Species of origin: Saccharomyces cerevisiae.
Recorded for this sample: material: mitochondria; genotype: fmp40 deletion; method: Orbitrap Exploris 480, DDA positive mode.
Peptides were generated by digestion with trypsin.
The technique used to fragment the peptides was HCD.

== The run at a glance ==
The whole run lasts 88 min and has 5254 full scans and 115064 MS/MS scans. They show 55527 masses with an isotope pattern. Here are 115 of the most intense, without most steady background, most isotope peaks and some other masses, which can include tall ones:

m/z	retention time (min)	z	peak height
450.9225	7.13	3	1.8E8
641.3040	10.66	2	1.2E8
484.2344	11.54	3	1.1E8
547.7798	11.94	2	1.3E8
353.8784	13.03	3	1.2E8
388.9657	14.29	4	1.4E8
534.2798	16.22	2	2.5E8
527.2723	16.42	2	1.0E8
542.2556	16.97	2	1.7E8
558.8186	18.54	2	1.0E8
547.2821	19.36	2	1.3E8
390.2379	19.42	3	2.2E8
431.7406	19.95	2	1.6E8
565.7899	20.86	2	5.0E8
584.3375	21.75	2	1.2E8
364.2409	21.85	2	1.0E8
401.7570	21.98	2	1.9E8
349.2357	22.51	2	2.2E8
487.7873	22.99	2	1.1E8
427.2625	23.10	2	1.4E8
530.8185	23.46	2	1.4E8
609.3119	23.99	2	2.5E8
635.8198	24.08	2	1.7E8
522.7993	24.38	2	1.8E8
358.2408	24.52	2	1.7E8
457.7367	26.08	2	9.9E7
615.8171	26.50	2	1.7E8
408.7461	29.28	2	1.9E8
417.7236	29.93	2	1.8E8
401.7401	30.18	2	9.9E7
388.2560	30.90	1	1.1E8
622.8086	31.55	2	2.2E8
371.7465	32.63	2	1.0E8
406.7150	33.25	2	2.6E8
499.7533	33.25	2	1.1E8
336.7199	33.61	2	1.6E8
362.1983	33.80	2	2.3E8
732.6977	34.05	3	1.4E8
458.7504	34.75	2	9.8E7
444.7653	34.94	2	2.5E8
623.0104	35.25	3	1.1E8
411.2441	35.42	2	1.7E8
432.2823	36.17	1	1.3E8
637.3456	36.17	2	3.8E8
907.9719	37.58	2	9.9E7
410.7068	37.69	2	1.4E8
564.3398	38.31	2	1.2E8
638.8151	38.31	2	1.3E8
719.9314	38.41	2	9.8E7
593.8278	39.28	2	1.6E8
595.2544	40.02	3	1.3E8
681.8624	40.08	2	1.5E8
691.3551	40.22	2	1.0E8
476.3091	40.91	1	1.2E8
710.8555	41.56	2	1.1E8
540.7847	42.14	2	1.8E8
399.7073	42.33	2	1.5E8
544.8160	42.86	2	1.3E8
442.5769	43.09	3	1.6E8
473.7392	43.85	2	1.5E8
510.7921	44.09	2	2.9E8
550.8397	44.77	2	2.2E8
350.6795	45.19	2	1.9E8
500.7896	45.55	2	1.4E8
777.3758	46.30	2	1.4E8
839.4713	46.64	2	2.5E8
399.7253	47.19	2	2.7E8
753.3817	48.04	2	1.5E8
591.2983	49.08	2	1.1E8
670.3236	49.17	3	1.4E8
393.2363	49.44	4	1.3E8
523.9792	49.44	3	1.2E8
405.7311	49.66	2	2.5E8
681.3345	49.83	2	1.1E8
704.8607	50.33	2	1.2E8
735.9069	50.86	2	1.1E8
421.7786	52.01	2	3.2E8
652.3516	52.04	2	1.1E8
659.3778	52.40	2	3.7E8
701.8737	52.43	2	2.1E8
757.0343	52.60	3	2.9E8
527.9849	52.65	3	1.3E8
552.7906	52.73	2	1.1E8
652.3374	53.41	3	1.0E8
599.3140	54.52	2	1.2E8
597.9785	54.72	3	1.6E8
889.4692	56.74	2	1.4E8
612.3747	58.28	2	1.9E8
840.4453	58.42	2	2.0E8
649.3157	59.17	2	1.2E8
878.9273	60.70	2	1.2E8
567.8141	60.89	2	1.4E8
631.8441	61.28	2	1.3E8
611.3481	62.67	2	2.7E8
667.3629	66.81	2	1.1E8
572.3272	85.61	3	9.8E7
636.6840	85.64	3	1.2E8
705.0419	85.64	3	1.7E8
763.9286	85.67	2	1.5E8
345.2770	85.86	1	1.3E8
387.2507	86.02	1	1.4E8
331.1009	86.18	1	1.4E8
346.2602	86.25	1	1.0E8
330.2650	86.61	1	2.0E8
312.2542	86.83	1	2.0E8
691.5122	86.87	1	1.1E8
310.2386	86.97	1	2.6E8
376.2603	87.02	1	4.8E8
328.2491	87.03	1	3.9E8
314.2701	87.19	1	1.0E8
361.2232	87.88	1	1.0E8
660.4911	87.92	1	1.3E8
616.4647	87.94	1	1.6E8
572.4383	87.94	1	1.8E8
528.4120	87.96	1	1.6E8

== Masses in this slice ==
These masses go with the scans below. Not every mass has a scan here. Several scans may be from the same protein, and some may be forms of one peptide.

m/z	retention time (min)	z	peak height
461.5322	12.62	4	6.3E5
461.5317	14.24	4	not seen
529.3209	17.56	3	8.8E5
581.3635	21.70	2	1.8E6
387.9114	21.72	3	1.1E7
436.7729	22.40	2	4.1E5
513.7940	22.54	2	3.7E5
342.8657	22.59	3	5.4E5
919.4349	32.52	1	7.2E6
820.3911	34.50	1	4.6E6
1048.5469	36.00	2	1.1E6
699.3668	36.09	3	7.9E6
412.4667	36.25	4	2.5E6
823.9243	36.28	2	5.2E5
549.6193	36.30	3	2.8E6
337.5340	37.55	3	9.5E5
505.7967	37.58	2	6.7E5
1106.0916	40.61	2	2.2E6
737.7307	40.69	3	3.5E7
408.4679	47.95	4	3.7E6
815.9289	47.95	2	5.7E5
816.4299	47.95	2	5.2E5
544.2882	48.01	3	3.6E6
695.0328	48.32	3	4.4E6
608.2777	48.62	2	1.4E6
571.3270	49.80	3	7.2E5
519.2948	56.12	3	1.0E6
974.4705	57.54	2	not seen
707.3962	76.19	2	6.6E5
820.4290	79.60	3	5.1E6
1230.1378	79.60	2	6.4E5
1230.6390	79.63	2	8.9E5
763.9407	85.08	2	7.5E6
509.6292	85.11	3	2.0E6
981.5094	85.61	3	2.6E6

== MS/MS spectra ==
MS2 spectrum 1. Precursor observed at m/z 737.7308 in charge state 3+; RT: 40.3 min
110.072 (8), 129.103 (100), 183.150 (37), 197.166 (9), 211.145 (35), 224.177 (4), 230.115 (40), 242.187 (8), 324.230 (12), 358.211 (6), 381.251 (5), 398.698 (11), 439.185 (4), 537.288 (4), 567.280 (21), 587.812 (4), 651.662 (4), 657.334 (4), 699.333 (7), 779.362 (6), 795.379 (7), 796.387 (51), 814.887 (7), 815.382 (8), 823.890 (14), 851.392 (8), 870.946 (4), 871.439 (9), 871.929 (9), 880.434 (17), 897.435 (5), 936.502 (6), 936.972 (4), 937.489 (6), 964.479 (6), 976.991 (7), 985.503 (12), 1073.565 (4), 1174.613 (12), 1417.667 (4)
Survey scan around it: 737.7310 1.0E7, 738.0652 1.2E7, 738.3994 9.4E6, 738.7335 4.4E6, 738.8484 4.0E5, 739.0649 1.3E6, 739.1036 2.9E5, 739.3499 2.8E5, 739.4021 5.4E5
Peptide candidates:
1. KIPLLGPTLEDHTPPEDKPN [firm]
Protein: Cytochrome b-c1 complex subunit 10, mitochondrial (QCR10, P37299)
Peak labels: immonium H at 110.072, int(IP-CO) at 183.150, int(IP) at 211.145, b2-H2O at 224.177, y2 at 230.115, b2 at 242.187, int(IPL) at 324.230, y3 at 358.211, int(PLLG) at 381.251, y7++ at 398.698, int(PPED) at 439.185, int(PPEDK) at 567.280, y18+++ at 657.334, y6 at 699.333, y7-NH3 at 779.362, y14++ at 795.379, y7 at 796.387, y15-H2O++ at 814.887, y15-NH3++ at 815.382, y15++ at 823.890, y16++ at 880.434, y8 at 897.435, y17++ at 936.972, y18-NH3++ at 976.991, y18++ at 985.503

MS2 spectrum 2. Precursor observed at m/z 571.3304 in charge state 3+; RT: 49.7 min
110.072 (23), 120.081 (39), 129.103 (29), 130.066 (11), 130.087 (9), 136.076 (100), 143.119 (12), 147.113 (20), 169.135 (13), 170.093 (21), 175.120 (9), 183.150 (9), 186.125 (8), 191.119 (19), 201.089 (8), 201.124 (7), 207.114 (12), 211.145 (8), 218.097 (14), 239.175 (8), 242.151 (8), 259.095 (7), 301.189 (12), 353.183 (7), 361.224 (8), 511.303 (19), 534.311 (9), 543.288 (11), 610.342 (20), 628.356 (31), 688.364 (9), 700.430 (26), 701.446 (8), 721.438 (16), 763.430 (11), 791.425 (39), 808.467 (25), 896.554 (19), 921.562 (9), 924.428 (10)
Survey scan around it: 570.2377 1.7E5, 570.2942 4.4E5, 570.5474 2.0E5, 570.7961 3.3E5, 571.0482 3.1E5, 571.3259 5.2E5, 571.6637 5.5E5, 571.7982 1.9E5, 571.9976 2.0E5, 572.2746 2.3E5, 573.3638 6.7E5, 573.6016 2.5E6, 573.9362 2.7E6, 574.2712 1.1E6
Peptide candidates:
1. RAIWTYISPIHVQK [good]
Protein: Small ribosomal subunit protein mS27 (MRP13, P12686)
Peak labels: immonium H at 110.072, y1-H2O at 129.103, y1-NH3 at 130.087, immonium Y at 136.076, y1 at 147.113, int(PI-CO) at 183.150, int(IS) at 201.124, int(PI) at 211.145, y6++ at 361.224, y4 at 511.303, b5-H2O at 610.342, b5 at 628.356, y6 at 721.438, a6 at 763.430, b6 at 791.425, y7 at 808.467, y8 at 921.562

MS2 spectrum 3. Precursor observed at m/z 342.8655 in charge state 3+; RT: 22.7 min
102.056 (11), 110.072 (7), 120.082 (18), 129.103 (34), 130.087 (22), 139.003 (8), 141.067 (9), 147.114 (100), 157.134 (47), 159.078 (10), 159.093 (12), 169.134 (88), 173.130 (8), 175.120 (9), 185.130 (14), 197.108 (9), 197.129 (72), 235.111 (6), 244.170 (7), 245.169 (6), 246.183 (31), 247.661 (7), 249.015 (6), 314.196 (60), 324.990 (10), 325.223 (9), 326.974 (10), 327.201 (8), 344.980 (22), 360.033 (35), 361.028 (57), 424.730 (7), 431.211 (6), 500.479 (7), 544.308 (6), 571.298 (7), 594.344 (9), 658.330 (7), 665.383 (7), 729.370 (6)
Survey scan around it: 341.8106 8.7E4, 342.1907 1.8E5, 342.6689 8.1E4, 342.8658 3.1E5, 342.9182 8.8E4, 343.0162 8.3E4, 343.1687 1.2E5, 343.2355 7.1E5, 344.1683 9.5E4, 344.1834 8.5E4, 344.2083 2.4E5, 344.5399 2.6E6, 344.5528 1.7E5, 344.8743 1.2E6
Peptide candidates:
1. AILANLM[Oxidation]HK [firm]
Protein: Mitochondrial intermediate peptidase (OCT1, P35999)
Peak labels: immonium H at 110.072, y1-H2O at 129.103, y1-NH3 at 130.087, y1 at 147.114, a2 at 157.134, b2 at 185.130, y3 at 431.211, y5 at 658.330, y6 at 729.370

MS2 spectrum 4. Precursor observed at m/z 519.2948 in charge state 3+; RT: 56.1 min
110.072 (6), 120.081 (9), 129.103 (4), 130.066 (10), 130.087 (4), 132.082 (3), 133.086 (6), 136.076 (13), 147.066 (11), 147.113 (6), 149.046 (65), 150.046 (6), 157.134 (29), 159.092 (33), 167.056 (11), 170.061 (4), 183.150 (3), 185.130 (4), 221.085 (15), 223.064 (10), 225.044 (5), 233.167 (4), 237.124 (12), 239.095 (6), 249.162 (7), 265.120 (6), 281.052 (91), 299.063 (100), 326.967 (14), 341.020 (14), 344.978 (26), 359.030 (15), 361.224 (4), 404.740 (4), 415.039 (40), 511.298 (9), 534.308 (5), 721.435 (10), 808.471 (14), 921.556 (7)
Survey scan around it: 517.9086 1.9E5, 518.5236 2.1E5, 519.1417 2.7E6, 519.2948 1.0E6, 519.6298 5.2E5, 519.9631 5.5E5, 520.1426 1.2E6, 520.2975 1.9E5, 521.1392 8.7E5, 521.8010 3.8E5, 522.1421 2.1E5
Compared with scan 2, this peptide measures about 156.11 Da lighter. Recurring here: that scan's y1, y4, y6, y6++, y7 and y8.
Peptide candidates:
1. AIWTYISPIHVQK [firm]
Protein: Small ribosomal subunit protein mS27 (MRP13, P12686)
Peak labels: immonium H at 110.072, y1-H2O at 129.103, y1-NH3 at 130.087, immonium Y at 136.076, y1 at 147.113, a2 at 157.134, immonium W at 159.092, b2 at 185.130, y6++ at 361.224, y7++ at 404.740, y4 at 511.298, y9-NH3++ at 534.308, y6 at 721.435, y7 at 808.471, y8 at 921.556

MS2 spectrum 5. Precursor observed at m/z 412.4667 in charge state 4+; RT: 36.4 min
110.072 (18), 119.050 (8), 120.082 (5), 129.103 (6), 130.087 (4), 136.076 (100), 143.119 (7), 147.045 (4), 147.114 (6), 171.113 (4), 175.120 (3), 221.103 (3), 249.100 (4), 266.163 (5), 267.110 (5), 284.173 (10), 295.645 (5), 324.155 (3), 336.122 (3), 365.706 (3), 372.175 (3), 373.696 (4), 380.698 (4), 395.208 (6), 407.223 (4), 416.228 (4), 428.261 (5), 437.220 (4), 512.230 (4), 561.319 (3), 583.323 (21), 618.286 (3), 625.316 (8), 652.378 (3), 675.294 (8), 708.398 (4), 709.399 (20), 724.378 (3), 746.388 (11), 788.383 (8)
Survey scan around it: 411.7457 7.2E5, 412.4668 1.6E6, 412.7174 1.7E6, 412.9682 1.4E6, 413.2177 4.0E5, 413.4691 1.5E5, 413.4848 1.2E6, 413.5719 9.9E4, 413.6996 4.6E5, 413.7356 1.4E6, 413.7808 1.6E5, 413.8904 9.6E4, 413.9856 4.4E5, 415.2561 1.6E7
Peptide candidates:
1. YAHM[Oxidation]VGLLYGIEHK [good]
Protein: Small ribosomal subunit protein mS27 (MRP13, P12686)
Peak labels: immonium H at 110.072, y1-H2O at 129.103, y1-NH3 at 130.087, immonium Y at 136.076, int(GL-CO) at 143.119, y1 at 147.114, int(GL) at 171.113, int(EH-H2O) at 249.100, y2-H2O at 266.163, int(EH) at 267.110, y2 at 284.173, y6++ at 373.696, y3-H2O at 395.208, int(GIEH) at 437.220, y5 at 583.323, b6 at 675.294, b7-CH4SO at 724.378, y6 at 746.388, b7 at 788.383

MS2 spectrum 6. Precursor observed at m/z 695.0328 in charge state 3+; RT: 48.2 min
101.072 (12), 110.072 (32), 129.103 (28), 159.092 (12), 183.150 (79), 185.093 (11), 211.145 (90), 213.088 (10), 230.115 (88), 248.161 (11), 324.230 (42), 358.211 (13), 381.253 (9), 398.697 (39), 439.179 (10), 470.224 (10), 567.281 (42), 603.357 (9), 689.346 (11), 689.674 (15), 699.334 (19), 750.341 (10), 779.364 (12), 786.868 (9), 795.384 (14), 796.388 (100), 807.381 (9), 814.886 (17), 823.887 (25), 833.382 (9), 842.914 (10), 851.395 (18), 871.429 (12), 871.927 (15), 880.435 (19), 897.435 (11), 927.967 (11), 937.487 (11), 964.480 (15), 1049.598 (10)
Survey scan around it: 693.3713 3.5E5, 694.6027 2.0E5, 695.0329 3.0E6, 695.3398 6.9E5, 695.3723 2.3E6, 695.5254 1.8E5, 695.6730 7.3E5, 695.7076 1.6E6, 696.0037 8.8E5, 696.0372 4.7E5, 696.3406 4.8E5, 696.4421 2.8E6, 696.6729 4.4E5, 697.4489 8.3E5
Compared with scan 1, the neutral mass is about 128.09 Da lighter. The peaks in common include that scan's y3, y6, y7, y7++, y8, y14++, y15++ and y16++.
Peptide candidates:
1. IPLLGPTLEDHTPPEDKPN [firm]
Protein: Cytochrome b-c1 complex subunit 10, mitochondrial (QCR10, P37299)
Peak labels: immonium H at 110.072, a2 at 183.150, b2 at 211.145, y2-NH3 at 213.088, y2 at 230.115, b3 at 324.230, y3 at 358.211, int(PLLG) at 381.253, y7++ at 398.697, int(PEDK) at 470.224, int(PPEDK) at 567.281, y6 at 699.334, y7-NH3 at 779.364, y14-NH3++ at 786.868, y14++ at 795.384, y7 at 796.388, y15-H2O++ at 814.886, y15++ at 823.887, y16-H2O++ at 871.429, y16-NH3++ at 871.927, y16++ at 880.435, y8 at 897.435, y17-H2O++ at 927.967, b10 at 1049.598

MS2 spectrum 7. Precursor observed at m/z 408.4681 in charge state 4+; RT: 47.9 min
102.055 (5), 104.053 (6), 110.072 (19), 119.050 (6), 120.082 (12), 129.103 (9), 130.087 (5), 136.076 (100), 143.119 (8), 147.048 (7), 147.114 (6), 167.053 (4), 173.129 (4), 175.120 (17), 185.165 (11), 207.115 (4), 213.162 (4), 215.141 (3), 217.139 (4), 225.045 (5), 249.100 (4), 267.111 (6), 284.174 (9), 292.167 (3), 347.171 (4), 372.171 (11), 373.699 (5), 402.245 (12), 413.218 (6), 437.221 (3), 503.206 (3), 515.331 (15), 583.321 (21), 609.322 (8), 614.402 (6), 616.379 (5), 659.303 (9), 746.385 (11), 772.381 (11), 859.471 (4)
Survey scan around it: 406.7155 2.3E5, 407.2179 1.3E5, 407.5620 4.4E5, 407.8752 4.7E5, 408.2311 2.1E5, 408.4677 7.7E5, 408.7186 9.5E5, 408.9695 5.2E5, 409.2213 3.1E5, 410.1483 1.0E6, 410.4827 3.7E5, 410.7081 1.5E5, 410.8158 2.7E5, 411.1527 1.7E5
Against scan 5, the neutral mass is about 15.99 Da lighter. Shared peaks include that scan's y1, y2, y5, y6 and y6++. Moved by the same mass: that scan's b6 to 659.303, b7 to 772.381.
Peptide candidates:
1. YAHMVGLLYGIEHK [firm]
Protein: Small ribosomal subunit protein mS27 (MRP13, P12686)
Peak labels: immonium E at 102.055, immonium M at 104.053, immonium H at 110.072, y1-H2O at 129.103, y1-NH3 at 130.087, immonium Y at 136.076, y1 at 147.114, y3++ at 207.115, int(EH-H2O) at 249.100, int(EH) at 267.111, y2 at 284.174, y5++ at 292.167, b3 at 372.171, y6++ at 373.699, y3 at 413.218, int(GIEH) at 437.221, b4 at 503.206, y5 at 583.321, b6 at 659.303, y6 at 746.385, b7 at 772.381, y7 at 859.471

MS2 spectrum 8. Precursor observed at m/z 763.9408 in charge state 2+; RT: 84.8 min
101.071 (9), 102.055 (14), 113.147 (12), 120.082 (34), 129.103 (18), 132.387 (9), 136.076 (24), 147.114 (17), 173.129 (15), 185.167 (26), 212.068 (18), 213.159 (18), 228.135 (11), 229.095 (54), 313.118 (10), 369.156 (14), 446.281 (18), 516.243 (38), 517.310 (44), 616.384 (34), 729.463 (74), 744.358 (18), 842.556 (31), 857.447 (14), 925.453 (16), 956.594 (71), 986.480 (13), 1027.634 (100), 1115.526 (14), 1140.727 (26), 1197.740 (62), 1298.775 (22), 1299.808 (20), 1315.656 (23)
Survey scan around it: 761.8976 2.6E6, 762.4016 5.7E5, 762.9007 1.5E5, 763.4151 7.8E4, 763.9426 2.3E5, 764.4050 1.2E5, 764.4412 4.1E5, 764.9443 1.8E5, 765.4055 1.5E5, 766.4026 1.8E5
Peptide candidates:
1. NNTGLANILVATLGR [firm]
Protein: Small ribosomal subunit protein mS27 (MRP13, P12686)
Peak labels: b2-NH3 at 212.068, int(NI) at 228.135, b2 at 229.095, b3-NH3 at 313.118, b4-H2O at 369.156, y4 at 446.281, y5 at 517.310, y6 at 616.384, y7 at 729.463, y8 at 842.556, y9 at 956.594, y10 at 1027.634, y11 at 1140.727, y12 at 1197.740, y13 at 1298.775
Probable co-eluting peptide: VISLEEILDPEDR/2 at m/z 764.40, with y4 at 516.243, y6 at 744.358, y7 at 857.447, y8 at 986.480, y9 at 1115.526, y11 at 1315.656

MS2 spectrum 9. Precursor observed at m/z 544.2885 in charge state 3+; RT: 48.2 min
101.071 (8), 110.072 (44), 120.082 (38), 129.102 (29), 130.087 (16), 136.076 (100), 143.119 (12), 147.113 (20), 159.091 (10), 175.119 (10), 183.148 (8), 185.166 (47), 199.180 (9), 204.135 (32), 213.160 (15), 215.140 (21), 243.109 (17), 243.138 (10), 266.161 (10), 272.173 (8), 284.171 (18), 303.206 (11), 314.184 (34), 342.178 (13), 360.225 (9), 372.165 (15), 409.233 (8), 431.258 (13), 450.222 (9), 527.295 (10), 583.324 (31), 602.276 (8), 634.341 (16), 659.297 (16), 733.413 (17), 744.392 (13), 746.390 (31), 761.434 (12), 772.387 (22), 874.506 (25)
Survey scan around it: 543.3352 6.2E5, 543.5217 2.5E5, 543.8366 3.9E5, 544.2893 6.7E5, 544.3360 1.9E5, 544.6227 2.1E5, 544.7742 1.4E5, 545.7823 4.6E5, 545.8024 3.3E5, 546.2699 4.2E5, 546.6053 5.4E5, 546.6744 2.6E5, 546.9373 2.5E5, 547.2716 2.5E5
The same neutral mass as scan 7, at another charge and at about the same time. The peaks in common include that scan's b3, b6, b7, y1, y2, y5 and y6.
Peptide candidates:
1. YAHMVGLLYGIEHK [firm]
Protein: Small ribosomal subunit protein mS27 (MRP13, P12686)
Peak labels: immonium H at 110.072, y1-H2O at 129.102, y1-NH3 at 130.087, immonium Y at 136.076, y1 at 147.113, y2-H2O at 266.161, y2 at 284.171, b3 at 372.165, y5 at 583.324, b5 at 602.276, b6 at 659.297, a7 at 744.392, y6 at 746.390, b7 at 772.387

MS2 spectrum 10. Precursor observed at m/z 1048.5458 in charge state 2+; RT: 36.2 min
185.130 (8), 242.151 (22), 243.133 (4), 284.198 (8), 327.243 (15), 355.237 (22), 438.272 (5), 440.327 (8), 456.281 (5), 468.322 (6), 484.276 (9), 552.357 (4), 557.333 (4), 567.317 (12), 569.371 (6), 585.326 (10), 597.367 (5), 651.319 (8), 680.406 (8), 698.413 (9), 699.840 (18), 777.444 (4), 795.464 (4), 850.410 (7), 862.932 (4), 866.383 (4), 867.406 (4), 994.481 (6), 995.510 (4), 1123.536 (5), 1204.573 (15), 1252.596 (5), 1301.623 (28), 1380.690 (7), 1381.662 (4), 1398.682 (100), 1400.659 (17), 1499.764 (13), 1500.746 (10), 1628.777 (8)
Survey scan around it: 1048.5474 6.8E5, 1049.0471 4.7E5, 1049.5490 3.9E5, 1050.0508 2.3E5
Peptide candidates:
1. ALGLLETPPPQESTEKEEK [firm]
Protein: Small ribosomal subunit protein mS27 (MRP13, P12686)
Peak labels: b2 at 185.130, b3 at 242.151, int(LE) at 243.133, int(LGL) at 284.198, a4 at 327.243, b4 at 355.237, a5 at 440.327, b5 at 468.322, a6 at 569.371, b6 at 597.367, y11++ at 651.319, b7-H2O at 680.406, b7 at 698.413, y12++ at 699.840, b8-H2O at 777.444, b8 at 795.464, y7 at 850.410, y15-NH3++ at 862.932, y10 at 1204.573, y11 at 1301.623, y12-H2O at 1380.690, y12-NH3 at 1381.662, y12 at 1398.682, y14 at 1628.777

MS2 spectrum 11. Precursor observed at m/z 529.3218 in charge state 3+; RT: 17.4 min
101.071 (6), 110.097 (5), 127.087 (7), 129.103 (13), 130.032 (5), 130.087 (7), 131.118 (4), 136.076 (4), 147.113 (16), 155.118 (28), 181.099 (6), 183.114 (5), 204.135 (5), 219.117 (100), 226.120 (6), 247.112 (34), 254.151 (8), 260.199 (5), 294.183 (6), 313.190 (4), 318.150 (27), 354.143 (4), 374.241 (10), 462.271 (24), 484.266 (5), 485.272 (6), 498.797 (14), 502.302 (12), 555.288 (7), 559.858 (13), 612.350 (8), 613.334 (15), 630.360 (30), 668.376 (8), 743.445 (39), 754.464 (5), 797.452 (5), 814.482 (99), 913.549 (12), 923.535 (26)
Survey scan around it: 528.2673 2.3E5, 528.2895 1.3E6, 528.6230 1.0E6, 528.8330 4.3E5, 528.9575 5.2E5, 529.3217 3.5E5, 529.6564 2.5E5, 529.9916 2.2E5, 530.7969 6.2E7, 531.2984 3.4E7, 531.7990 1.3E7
Peptide candidates:
1. EPLQPRPPVKPLSK [tentative]
Protein: Small ribosomal subunit protein mS27 (MRP13, P12686), if the peptide is right
Peak labels: immonium Q at 101.071, y1-H2O at 129.103, y1-NH3 at 130.087, y1 at 147.113, y10++ at 559.858

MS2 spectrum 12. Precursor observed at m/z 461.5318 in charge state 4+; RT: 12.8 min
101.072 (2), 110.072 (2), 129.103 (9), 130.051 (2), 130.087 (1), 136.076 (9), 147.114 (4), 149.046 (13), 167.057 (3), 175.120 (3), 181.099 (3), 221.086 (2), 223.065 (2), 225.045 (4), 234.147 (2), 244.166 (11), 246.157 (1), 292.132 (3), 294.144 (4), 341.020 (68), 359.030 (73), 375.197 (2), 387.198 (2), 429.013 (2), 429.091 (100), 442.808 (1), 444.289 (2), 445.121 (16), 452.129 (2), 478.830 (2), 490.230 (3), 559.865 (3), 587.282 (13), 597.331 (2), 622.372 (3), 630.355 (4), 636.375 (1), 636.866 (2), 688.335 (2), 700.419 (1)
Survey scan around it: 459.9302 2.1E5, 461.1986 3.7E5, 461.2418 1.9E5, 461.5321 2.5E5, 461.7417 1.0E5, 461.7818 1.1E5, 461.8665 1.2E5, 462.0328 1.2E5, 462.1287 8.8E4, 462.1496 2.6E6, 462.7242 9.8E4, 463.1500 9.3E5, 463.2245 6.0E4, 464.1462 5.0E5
Peptide candidates:
1. TREPLQPRPPVKPLSK [good]
Protein: Small ribosomal subunit protein mS27 (MRP13, P12686)
Peak labels: immonium Q at 101.072, y1-H2O at 129.103, y1-NH3 at 130.087, y1 at 147.114, y2 at 234.147, b3 at 387.198, y4 at 444.289, y10++ at 559.865, b5 at 597.331, b11++ at 636.375, b12++ at 700.419

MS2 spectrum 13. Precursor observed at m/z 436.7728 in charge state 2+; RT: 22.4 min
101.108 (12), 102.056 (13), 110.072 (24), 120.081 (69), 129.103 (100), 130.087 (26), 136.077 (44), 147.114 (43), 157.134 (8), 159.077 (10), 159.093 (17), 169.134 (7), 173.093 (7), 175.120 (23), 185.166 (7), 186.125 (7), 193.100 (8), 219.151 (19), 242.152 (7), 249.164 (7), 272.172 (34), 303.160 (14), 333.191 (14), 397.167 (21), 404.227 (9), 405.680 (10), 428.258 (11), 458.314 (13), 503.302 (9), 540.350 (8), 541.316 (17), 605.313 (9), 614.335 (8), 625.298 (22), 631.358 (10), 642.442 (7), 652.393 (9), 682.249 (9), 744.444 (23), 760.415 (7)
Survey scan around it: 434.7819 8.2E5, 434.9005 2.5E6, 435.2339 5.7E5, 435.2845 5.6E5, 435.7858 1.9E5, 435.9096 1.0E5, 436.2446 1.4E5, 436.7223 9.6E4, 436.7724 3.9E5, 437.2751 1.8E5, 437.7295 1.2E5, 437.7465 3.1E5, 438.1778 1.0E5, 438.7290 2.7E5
Peptide candidates:
1. KLQVAWK [firm]
Protein: Small ribosomal subunit protein mS27 (MRP13, P12686)
Peak labels: a1 at 101.108, y1-H2O at 129.103, y1-NH3 at 130.087, y1 at 147.114, immonium W at 159.093, y2 at 333.191, y3 at 404.227, precursor-NH3++ at 428.258, y4 at 503.302, b5 at 540.350, y5-NH3 at 614.335, y5 at 631.358, y6 at 744.444

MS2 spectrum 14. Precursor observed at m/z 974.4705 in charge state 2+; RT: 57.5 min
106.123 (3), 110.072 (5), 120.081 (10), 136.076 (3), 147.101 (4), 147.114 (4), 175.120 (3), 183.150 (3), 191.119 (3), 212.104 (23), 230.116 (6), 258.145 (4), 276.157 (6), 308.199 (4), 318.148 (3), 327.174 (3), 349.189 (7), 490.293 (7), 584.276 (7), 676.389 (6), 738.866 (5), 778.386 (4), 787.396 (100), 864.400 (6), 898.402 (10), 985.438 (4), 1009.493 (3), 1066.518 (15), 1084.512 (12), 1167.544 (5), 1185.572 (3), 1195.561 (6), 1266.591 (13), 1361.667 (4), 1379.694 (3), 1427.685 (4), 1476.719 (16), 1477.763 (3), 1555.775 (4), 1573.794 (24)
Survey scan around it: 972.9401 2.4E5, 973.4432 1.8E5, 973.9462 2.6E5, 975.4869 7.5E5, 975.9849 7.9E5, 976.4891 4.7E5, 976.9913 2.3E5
Peptide candidates:
1. [Acetyl]-SSSAPKYTTFQGSQNFR [good]
Protein: rRNA processing protein RCL1 (RCL1, Q08096)
Peak labels: immonium F at 120.081, immonium Y at 136.076, y1 at 175.120, y10-H2O++ at 584.276, y12++ at 738.866, y13-H2O++ at 778.386, y13++ at 787.396, b8 at 864.400, y9-H2O at 1066.518, y9 at 1084.512, y10-H2O at 1167.544, y10 at 1185.572, y12 at 1476.719, y13-H2O at 1555.775, y13 at 1573.794

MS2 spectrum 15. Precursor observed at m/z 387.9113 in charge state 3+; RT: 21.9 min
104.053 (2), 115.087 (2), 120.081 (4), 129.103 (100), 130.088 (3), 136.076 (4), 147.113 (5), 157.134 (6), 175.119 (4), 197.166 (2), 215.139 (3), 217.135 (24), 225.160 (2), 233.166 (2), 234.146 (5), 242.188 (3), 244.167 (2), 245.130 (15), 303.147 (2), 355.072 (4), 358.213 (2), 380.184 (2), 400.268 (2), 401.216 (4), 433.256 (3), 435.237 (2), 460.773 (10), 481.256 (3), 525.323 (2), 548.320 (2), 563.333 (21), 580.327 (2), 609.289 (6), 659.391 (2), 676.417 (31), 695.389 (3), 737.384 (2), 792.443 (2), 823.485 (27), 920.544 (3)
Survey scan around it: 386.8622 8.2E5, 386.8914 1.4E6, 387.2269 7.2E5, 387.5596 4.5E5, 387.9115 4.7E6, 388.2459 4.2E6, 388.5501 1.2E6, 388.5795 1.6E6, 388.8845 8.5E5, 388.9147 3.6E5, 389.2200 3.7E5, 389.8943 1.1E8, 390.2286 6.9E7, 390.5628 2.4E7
Peptide candidates:
1. LKPFIYRPK [firm]
Protein: Small ribosomal subunit protein mS27 (MRP13, P12686)
Peak labels: immonium F at 120.081, y1-H2O at 129.103, y1-NH3 at 130.088, immonium Y at 136.076, y1 at 147.113, b2-NH3 at 225.160, b2 at 242.188, y2 at 244.167, int(PFI) at 358.213, y3 at 400.268, int(IYR) at 433.256, y7++ at 460.773, y4 at 563.333, int(FIYR) at 580.327, y5-NH3 at 659.391, y5 at 676.417, y6 at 823.485, y7 at 920.544

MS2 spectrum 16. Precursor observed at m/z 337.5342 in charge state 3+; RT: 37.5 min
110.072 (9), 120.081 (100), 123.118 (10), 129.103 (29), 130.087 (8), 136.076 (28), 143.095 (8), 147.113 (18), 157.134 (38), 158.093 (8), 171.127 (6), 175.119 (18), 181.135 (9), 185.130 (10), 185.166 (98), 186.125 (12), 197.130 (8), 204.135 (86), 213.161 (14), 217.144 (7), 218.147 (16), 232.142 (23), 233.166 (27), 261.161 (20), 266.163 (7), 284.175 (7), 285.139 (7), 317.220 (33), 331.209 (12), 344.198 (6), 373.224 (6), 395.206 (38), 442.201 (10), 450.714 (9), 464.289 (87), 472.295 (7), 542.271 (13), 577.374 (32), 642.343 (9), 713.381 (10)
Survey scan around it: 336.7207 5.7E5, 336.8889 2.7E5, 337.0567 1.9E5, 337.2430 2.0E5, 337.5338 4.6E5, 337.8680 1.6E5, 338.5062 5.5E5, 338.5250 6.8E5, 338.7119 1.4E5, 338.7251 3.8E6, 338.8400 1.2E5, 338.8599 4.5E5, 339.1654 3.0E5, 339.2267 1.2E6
Compared with scan 3, this peptide measures about 15.99 Da lighter. Shared peaks include that scan's b2 and y1. Shifted by that mass: scan 3's y5 to 642.343, y6 to 713.381.
Peptide candidates:
1. AILANLMHK [good]
Protein: Mitochondrial intermediate peptidase (OCT1, P35999)
Peak labels: immonium H at 110.072, y1-H2O at 129.103, y1-NH3 at 130.087, y1 at 147.113, a2 at 157.134, b2 at 185.130, y2-H2O at 266.163, y2 at 284.175, y5 at 642.343, y6 at 713.381

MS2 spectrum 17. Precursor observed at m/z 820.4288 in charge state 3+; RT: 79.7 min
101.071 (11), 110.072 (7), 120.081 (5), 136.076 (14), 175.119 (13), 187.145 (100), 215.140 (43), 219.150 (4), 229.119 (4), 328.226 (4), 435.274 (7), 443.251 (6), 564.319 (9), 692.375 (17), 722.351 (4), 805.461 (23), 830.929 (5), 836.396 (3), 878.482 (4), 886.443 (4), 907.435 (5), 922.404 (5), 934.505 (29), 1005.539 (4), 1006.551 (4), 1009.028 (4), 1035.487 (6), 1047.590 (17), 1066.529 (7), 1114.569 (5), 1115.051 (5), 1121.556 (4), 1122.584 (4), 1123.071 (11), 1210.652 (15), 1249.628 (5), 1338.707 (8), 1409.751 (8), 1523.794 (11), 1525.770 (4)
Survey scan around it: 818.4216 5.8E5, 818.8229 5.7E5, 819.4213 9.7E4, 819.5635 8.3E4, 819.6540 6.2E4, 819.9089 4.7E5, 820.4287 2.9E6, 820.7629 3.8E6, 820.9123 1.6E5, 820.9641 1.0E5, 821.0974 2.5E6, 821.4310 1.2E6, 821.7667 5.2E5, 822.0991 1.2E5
Peptide candidates:
1. TLLDIDQHNAQYLELQEFIR [firm]
Protein: Small ribosomal subunit protein mS27 (MRP13, P12686)
Peak labels: immonium Q at 101.071, immonium H at 110.072, immonium F at 120.081, immonium Y at 136.076, y1 at 175.119, a2 at 187.145, b2 at 215.140, int(LD) at 229.119, b3 at 328.226, y3 at 435.274, b4 at 443.251, y4 at 564.319, y5 at 692.375, y6 at 805.461, y13++ at 830.929, y14-NH3++ at 886.443, y7 at 934.505, y8 at 1047.590, y17++ at 1066.529, y18-NH3++ at 1114.569, b10 at 1121.556, y18++ at 1123.071, y9 at 1210.652, b11 at 1249.628, y10 at 1338.707, y11 at 1409.751, y12 at 1523.794, b13 at 1525.770

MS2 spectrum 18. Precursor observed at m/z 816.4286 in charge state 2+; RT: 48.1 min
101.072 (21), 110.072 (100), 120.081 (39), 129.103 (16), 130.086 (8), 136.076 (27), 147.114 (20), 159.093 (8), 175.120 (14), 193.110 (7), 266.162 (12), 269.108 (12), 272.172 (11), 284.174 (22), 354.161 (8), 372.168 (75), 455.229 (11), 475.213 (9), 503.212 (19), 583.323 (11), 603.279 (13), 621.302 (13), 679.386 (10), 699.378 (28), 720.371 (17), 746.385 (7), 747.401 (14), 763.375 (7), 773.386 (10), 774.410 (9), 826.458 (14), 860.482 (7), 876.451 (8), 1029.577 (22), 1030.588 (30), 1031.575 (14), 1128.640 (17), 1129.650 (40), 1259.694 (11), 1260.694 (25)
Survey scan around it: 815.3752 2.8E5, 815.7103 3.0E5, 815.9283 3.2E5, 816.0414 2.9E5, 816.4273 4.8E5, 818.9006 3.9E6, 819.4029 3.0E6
Peptide candidates:
1. YAHMVGLLYGIEHK selected as M+1 [firm]
Protein: Small ribosomal subunit protein mS27 (MRP13, P12686)
Peak labels: immonium H at 110.072, y1-H2O at 129.103, y1-NH3 at 130.086, immonium Y at 136.076, y1 at 147.114, y2-H2O at 266.162, int(HM) at 269.108, y2 at 284.174, b3-H2O at 354.161, b3 at 372.168, a4 at 475.213, b4 at 503.212, y5 at 583.323, y6 at 746.385, y9 at 1029.577, y9 M+1 at 1030.588, y10 at 1128.640, y10 M+1 at 1129.650, y11 at 1259.694, y11 M+1 at 1260.694

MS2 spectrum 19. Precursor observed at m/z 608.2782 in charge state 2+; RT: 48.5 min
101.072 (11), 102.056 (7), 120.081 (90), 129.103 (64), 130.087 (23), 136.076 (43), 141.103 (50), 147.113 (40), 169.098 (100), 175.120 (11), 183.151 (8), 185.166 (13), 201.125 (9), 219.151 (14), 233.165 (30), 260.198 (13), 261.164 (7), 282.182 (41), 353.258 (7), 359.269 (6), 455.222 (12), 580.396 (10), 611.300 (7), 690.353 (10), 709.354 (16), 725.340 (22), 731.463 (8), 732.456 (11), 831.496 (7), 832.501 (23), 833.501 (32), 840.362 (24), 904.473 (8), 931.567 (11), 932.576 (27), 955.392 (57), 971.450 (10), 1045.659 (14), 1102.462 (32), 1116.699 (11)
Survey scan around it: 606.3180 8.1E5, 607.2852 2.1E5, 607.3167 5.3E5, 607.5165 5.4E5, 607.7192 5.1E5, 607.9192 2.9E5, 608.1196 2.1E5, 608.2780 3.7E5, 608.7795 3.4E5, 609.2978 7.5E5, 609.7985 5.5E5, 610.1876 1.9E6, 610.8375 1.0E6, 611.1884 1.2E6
Peptide candidates:
1. IFDDNSYWR [firm]
Protein: Mitochondrial intermediate peptidase (OCT1, P35999)
Peak labels: immonium F at 120.081, immonium Y at 136.076, y1 at 175.120, a2 at 233.165, b2 at 261.164, y4 at 611.300, y5 at 725.340, y6 at 840.362, y7 at 955.392, y8 at 1102.462

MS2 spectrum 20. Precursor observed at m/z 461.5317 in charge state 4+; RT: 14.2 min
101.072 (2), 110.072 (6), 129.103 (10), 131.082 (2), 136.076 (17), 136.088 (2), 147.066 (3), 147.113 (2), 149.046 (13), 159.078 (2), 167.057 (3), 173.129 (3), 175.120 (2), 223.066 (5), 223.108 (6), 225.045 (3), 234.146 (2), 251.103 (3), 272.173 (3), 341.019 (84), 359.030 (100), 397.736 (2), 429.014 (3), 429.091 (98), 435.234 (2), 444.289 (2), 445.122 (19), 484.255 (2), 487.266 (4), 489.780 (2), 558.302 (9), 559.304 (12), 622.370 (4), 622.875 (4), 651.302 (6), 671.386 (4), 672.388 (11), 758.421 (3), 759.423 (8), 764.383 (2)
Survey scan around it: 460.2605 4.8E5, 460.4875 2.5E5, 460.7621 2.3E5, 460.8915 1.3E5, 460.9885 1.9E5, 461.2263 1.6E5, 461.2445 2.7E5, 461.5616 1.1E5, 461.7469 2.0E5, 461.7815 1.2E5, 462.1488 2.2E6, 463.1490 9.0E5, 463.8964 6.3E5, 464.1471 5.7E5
The same precursor as scan 12. Shared peaks include that scan's y1, y2 and y4.
Peptide candidates:
1. TREPLQPRPPVKPLSK [good]
Protein: Small ribosomal subunit protein mS27 (MRP13, P12686)
Peak labels: immonium Q at 101.072, y1-H2O at 129.103, y1 at 147.113, y2 at 234.146, y4 at 444.289, b4 at 484.255, b8++ at 489.780
Probable co-eluting peptide: YSIASQPR/2 at m/z 461.25, with y1 at 175.120, b2 at 251.103, y2 at 272.173, y4 at 487.266, y5 at 558.302, y6 at 671.386, y7 at 758.421

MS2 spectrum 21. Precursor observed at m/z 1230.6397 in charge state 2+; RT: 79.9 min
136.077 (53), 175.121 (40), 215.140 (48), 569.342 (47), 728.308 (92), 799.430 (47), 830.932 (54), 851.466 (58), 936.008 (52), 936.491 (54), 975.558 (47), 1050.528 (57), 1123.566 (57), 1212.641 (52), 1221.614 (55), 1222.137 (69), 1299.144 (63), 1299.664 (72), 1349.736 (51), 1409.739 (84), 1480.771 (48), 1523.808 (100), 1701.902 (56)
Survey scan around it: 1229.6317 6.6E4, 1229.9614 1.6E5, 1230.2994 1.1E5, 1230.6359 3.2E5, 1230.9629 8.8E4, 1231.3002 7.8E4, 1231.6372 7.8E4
Peptide candidates:
1. TLLDIDQHNAQYLELQEFIR selected as M+1 [good]
Protein: Small ribosomal subunit protein mS27 (MRP13, P12686)
Peak labels: immonium Y at 136.077, y1 at 175.121, b2 at 215.140, b7 at 799.430, y13++ at 830.932, b8 at 936.491, b9 at 1050.528, precursor-NH3++ at 1221.614, y11 at 1409.739, y12 at 1523.808

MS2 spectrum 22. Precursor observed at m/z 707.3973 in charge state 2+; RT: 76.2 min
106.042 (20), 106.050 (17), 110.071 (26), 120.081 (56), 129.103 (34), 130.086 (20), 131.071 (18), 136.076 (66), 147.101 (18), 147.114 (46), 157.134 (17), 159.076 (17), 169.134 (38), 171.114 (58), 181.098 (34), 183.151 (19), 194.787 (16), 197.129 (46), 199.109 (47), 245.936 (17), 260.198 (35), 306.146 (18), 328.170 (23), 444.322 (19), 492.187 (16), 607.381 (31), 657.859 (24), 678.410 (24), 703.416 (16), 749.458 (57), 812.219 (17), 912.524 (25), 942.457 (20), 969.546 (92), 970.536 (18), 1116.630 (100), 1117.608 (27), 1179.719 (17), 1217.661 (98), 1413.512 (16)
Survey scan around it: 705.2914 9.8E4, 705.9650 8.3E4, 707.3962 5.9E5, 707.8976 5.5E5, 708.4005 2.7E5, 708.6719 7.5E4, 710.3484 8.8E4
Peptide candidates:
1. VPTFGYAAYALLK [firm]
Protein: Mitochondrial intermediate peptidase (OCT1, P35999)
Peak labels: immonium F at 120.081, y1-H2O at 129.103, y1-NH3 at 130.086, immonium Y at 136.076, y1 at 147.114, a2 at 169.134, int(PT-CO) at 171.114, int(PT-H2O) at 181.098, b2 at 197.129, int(PT) at 199.109, y2 at 260.198, int(TFG) at 306.146, y4 at 444.322, y5 at 607.381, y12++ at 657.859, y7 at 749.458, y8 at 912.524, y9 at 969.546, y11 at 1217.661

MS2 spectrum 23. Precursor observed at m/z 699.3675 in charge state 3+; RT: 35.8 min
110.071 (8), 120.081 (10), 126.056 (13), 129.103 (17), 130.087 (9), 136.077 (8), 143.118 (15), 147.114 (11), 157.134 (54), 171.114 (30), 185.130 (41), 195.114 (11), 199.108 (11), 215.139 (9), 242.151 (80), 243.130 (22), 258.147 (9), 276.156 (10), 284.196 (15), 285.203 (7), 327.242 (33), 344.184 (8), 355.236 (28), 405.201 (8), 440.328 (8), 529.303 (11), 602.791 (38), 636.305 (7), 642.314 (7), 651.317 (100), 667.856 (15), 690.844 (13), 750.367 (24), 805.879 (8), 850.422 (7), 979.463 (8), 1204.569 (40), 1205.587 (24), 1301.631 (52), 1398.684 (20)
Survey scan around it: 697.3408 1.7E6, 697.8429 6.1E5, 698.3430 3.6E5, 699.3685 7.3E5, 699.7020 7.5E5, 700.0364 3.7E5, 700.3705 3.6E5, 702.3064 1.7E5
The same neutral mass as scan 10, at another charge and at about the same time. The peaks in common include that scan's b2, b3, b4, y7, y10, y11, y11++ and y12.
Peptide candidates:
1. ALGLLETPPPQESTEKEEK [firm]
Protein: Small ribosomal subunit protein mS27 (MRP13, P12686)
Peak labels: y1-H2O at 129.103, y1-NH3 at 130.087, int(LG-CO) at 143.118, y1 at 147.114, a2 at 157.134, int(LG) at 171.114, b2 at 185.130, int(PP) at 195.114, int(TP) at 199.108, b3 at 242.151, y2-H2O at 258.147, y2 at 276.156, int(LGL) at 284.196, a4 at 327.242, int(LET) at 344.184, b4 at 355.236, y3 at 405.201, y10++ at 602.791, int(PPPQES) at 636.305, y11-H2O++ at 642.314, y11++ at 651.317, y12-H2O++ at 690.844, y13++ at 750.367, y14-H2O++ at 805.879, y7 at 850.422, y8 at 979.463, y10 at 1204.569, y11 at 1301.631, y12 at 1398.684

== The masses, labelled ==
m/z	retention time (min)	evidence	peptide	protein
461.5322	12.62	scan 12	TREPLQPRPPVKPLSK	MRP13
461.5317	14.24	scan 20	TREPLQPRPPVKPLSK	MRP13
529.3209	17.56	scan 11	EPLQPRPPVKPLSK (uncertain)	MRP13, if the peptide is right
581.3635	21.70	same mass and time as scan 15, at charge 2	LKPFIYRPK	MRP13
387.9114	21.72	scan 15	LKPFIYRPK	MRP13
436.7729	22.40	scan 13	KLQVAWK	MRP13
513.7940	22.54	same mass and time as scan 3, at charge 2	AILANLM[Oxidation]HK	OCT1
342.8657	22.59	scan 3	AILANLM[Oxidation]HK	OCT1
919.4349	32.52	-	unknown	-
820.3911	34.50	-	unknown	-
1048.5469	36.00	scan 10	ALGLLETPPPQESTEKEEK	MRP13
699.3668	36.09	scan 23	ALGLLETPPPQESTEKEEK	MRP13
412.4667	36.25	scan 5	YAHM[Oxidation]VGLLYGIEHK	MRP13
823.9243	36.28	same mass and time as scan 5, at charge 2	YAHM[Oxidation]VGLLYGIEHK	MRP13
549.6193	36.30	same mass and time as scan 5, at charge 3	YAHM[Oxidation]VGLLYGIEHK	MRP13
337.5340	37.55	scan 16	AILANLMHK	OCT1
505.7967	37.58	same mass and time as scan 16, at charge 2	AILANLMHK	OCT1
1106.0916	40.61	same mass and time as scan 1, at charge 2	KIPLLGPTLEDHTPPEDKPN	QCR10
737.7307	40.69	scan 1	KIPLLGPTLEDHTPPEDKPN	QCR10
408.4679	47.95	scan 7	YAHMVGLLYGIEHK	MRP13
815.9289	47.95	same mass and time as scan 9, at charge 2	YAHMVGLLYGIEHK	MRP13
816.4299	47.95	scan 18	YAHMVGLLYGIEHK selected as M+1	MRP13
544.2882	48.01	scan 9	YAHMVGLLYGIEHK	MRP13
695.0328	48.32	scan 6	IPLLGPTLEDHTPPEDKPN	QCR10
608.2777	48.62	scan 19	IFDDNSYWR	OCT1
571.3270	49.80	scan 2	RAIWTYISPIHVQK	MRP13
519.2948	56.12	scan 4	AIWTYISPIHVQK	MRP13
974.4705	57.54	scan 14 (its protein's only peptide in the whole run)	[Acetyl]-SSSAPKYTTFQGSQNFR	RCL1 (rests on one peptide)
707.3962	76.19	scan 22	VPTFGYAAYALLK	OCT1
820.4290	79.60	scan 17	TLLDIDQHNAQYLELQEFIR	MRP13
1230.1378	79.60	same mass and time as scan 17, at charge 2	TLLDIDQHNAQYLELQEFIR	MRP13
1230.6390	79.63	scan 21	TLLDIDQHNAQYLELQEFIR selected as M+1	MRP13
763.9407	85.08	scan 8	NNTGLANILVATLGR	MRP13
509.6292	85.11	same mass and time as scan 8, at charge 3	NNTGLANILVATLGR	MRP13
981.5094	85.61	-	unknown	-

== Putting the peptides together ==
- Scans 1 and 6: 2 peptides of Cytochrome b-c1 complex subunit 10, mitochondrial (QCR10, P37299). These scans cover residues 58-77 of its 77 residues.
- Scans 2, 4, 5, 7, 8, 9, 10, 12, 13, 15, 17, 18, 20, 21 and 23: 9 peptides of Small ribosomal subunit protein mS27 (MRP13, P12686). These scans cover residues 61-69, 84-99, 131-144, 156-169, 210-216, 223-237, 283-302 and 321-339 of its 339 residues. Scan 11 may belong here too.
- Scans 3, 16, 19 and 22: 3 peptides of Mitochondrial intermediate peptidase (OCT1, P35999). These scans cover residues 45-53, 277-289 and 323-331 of its 772 residues.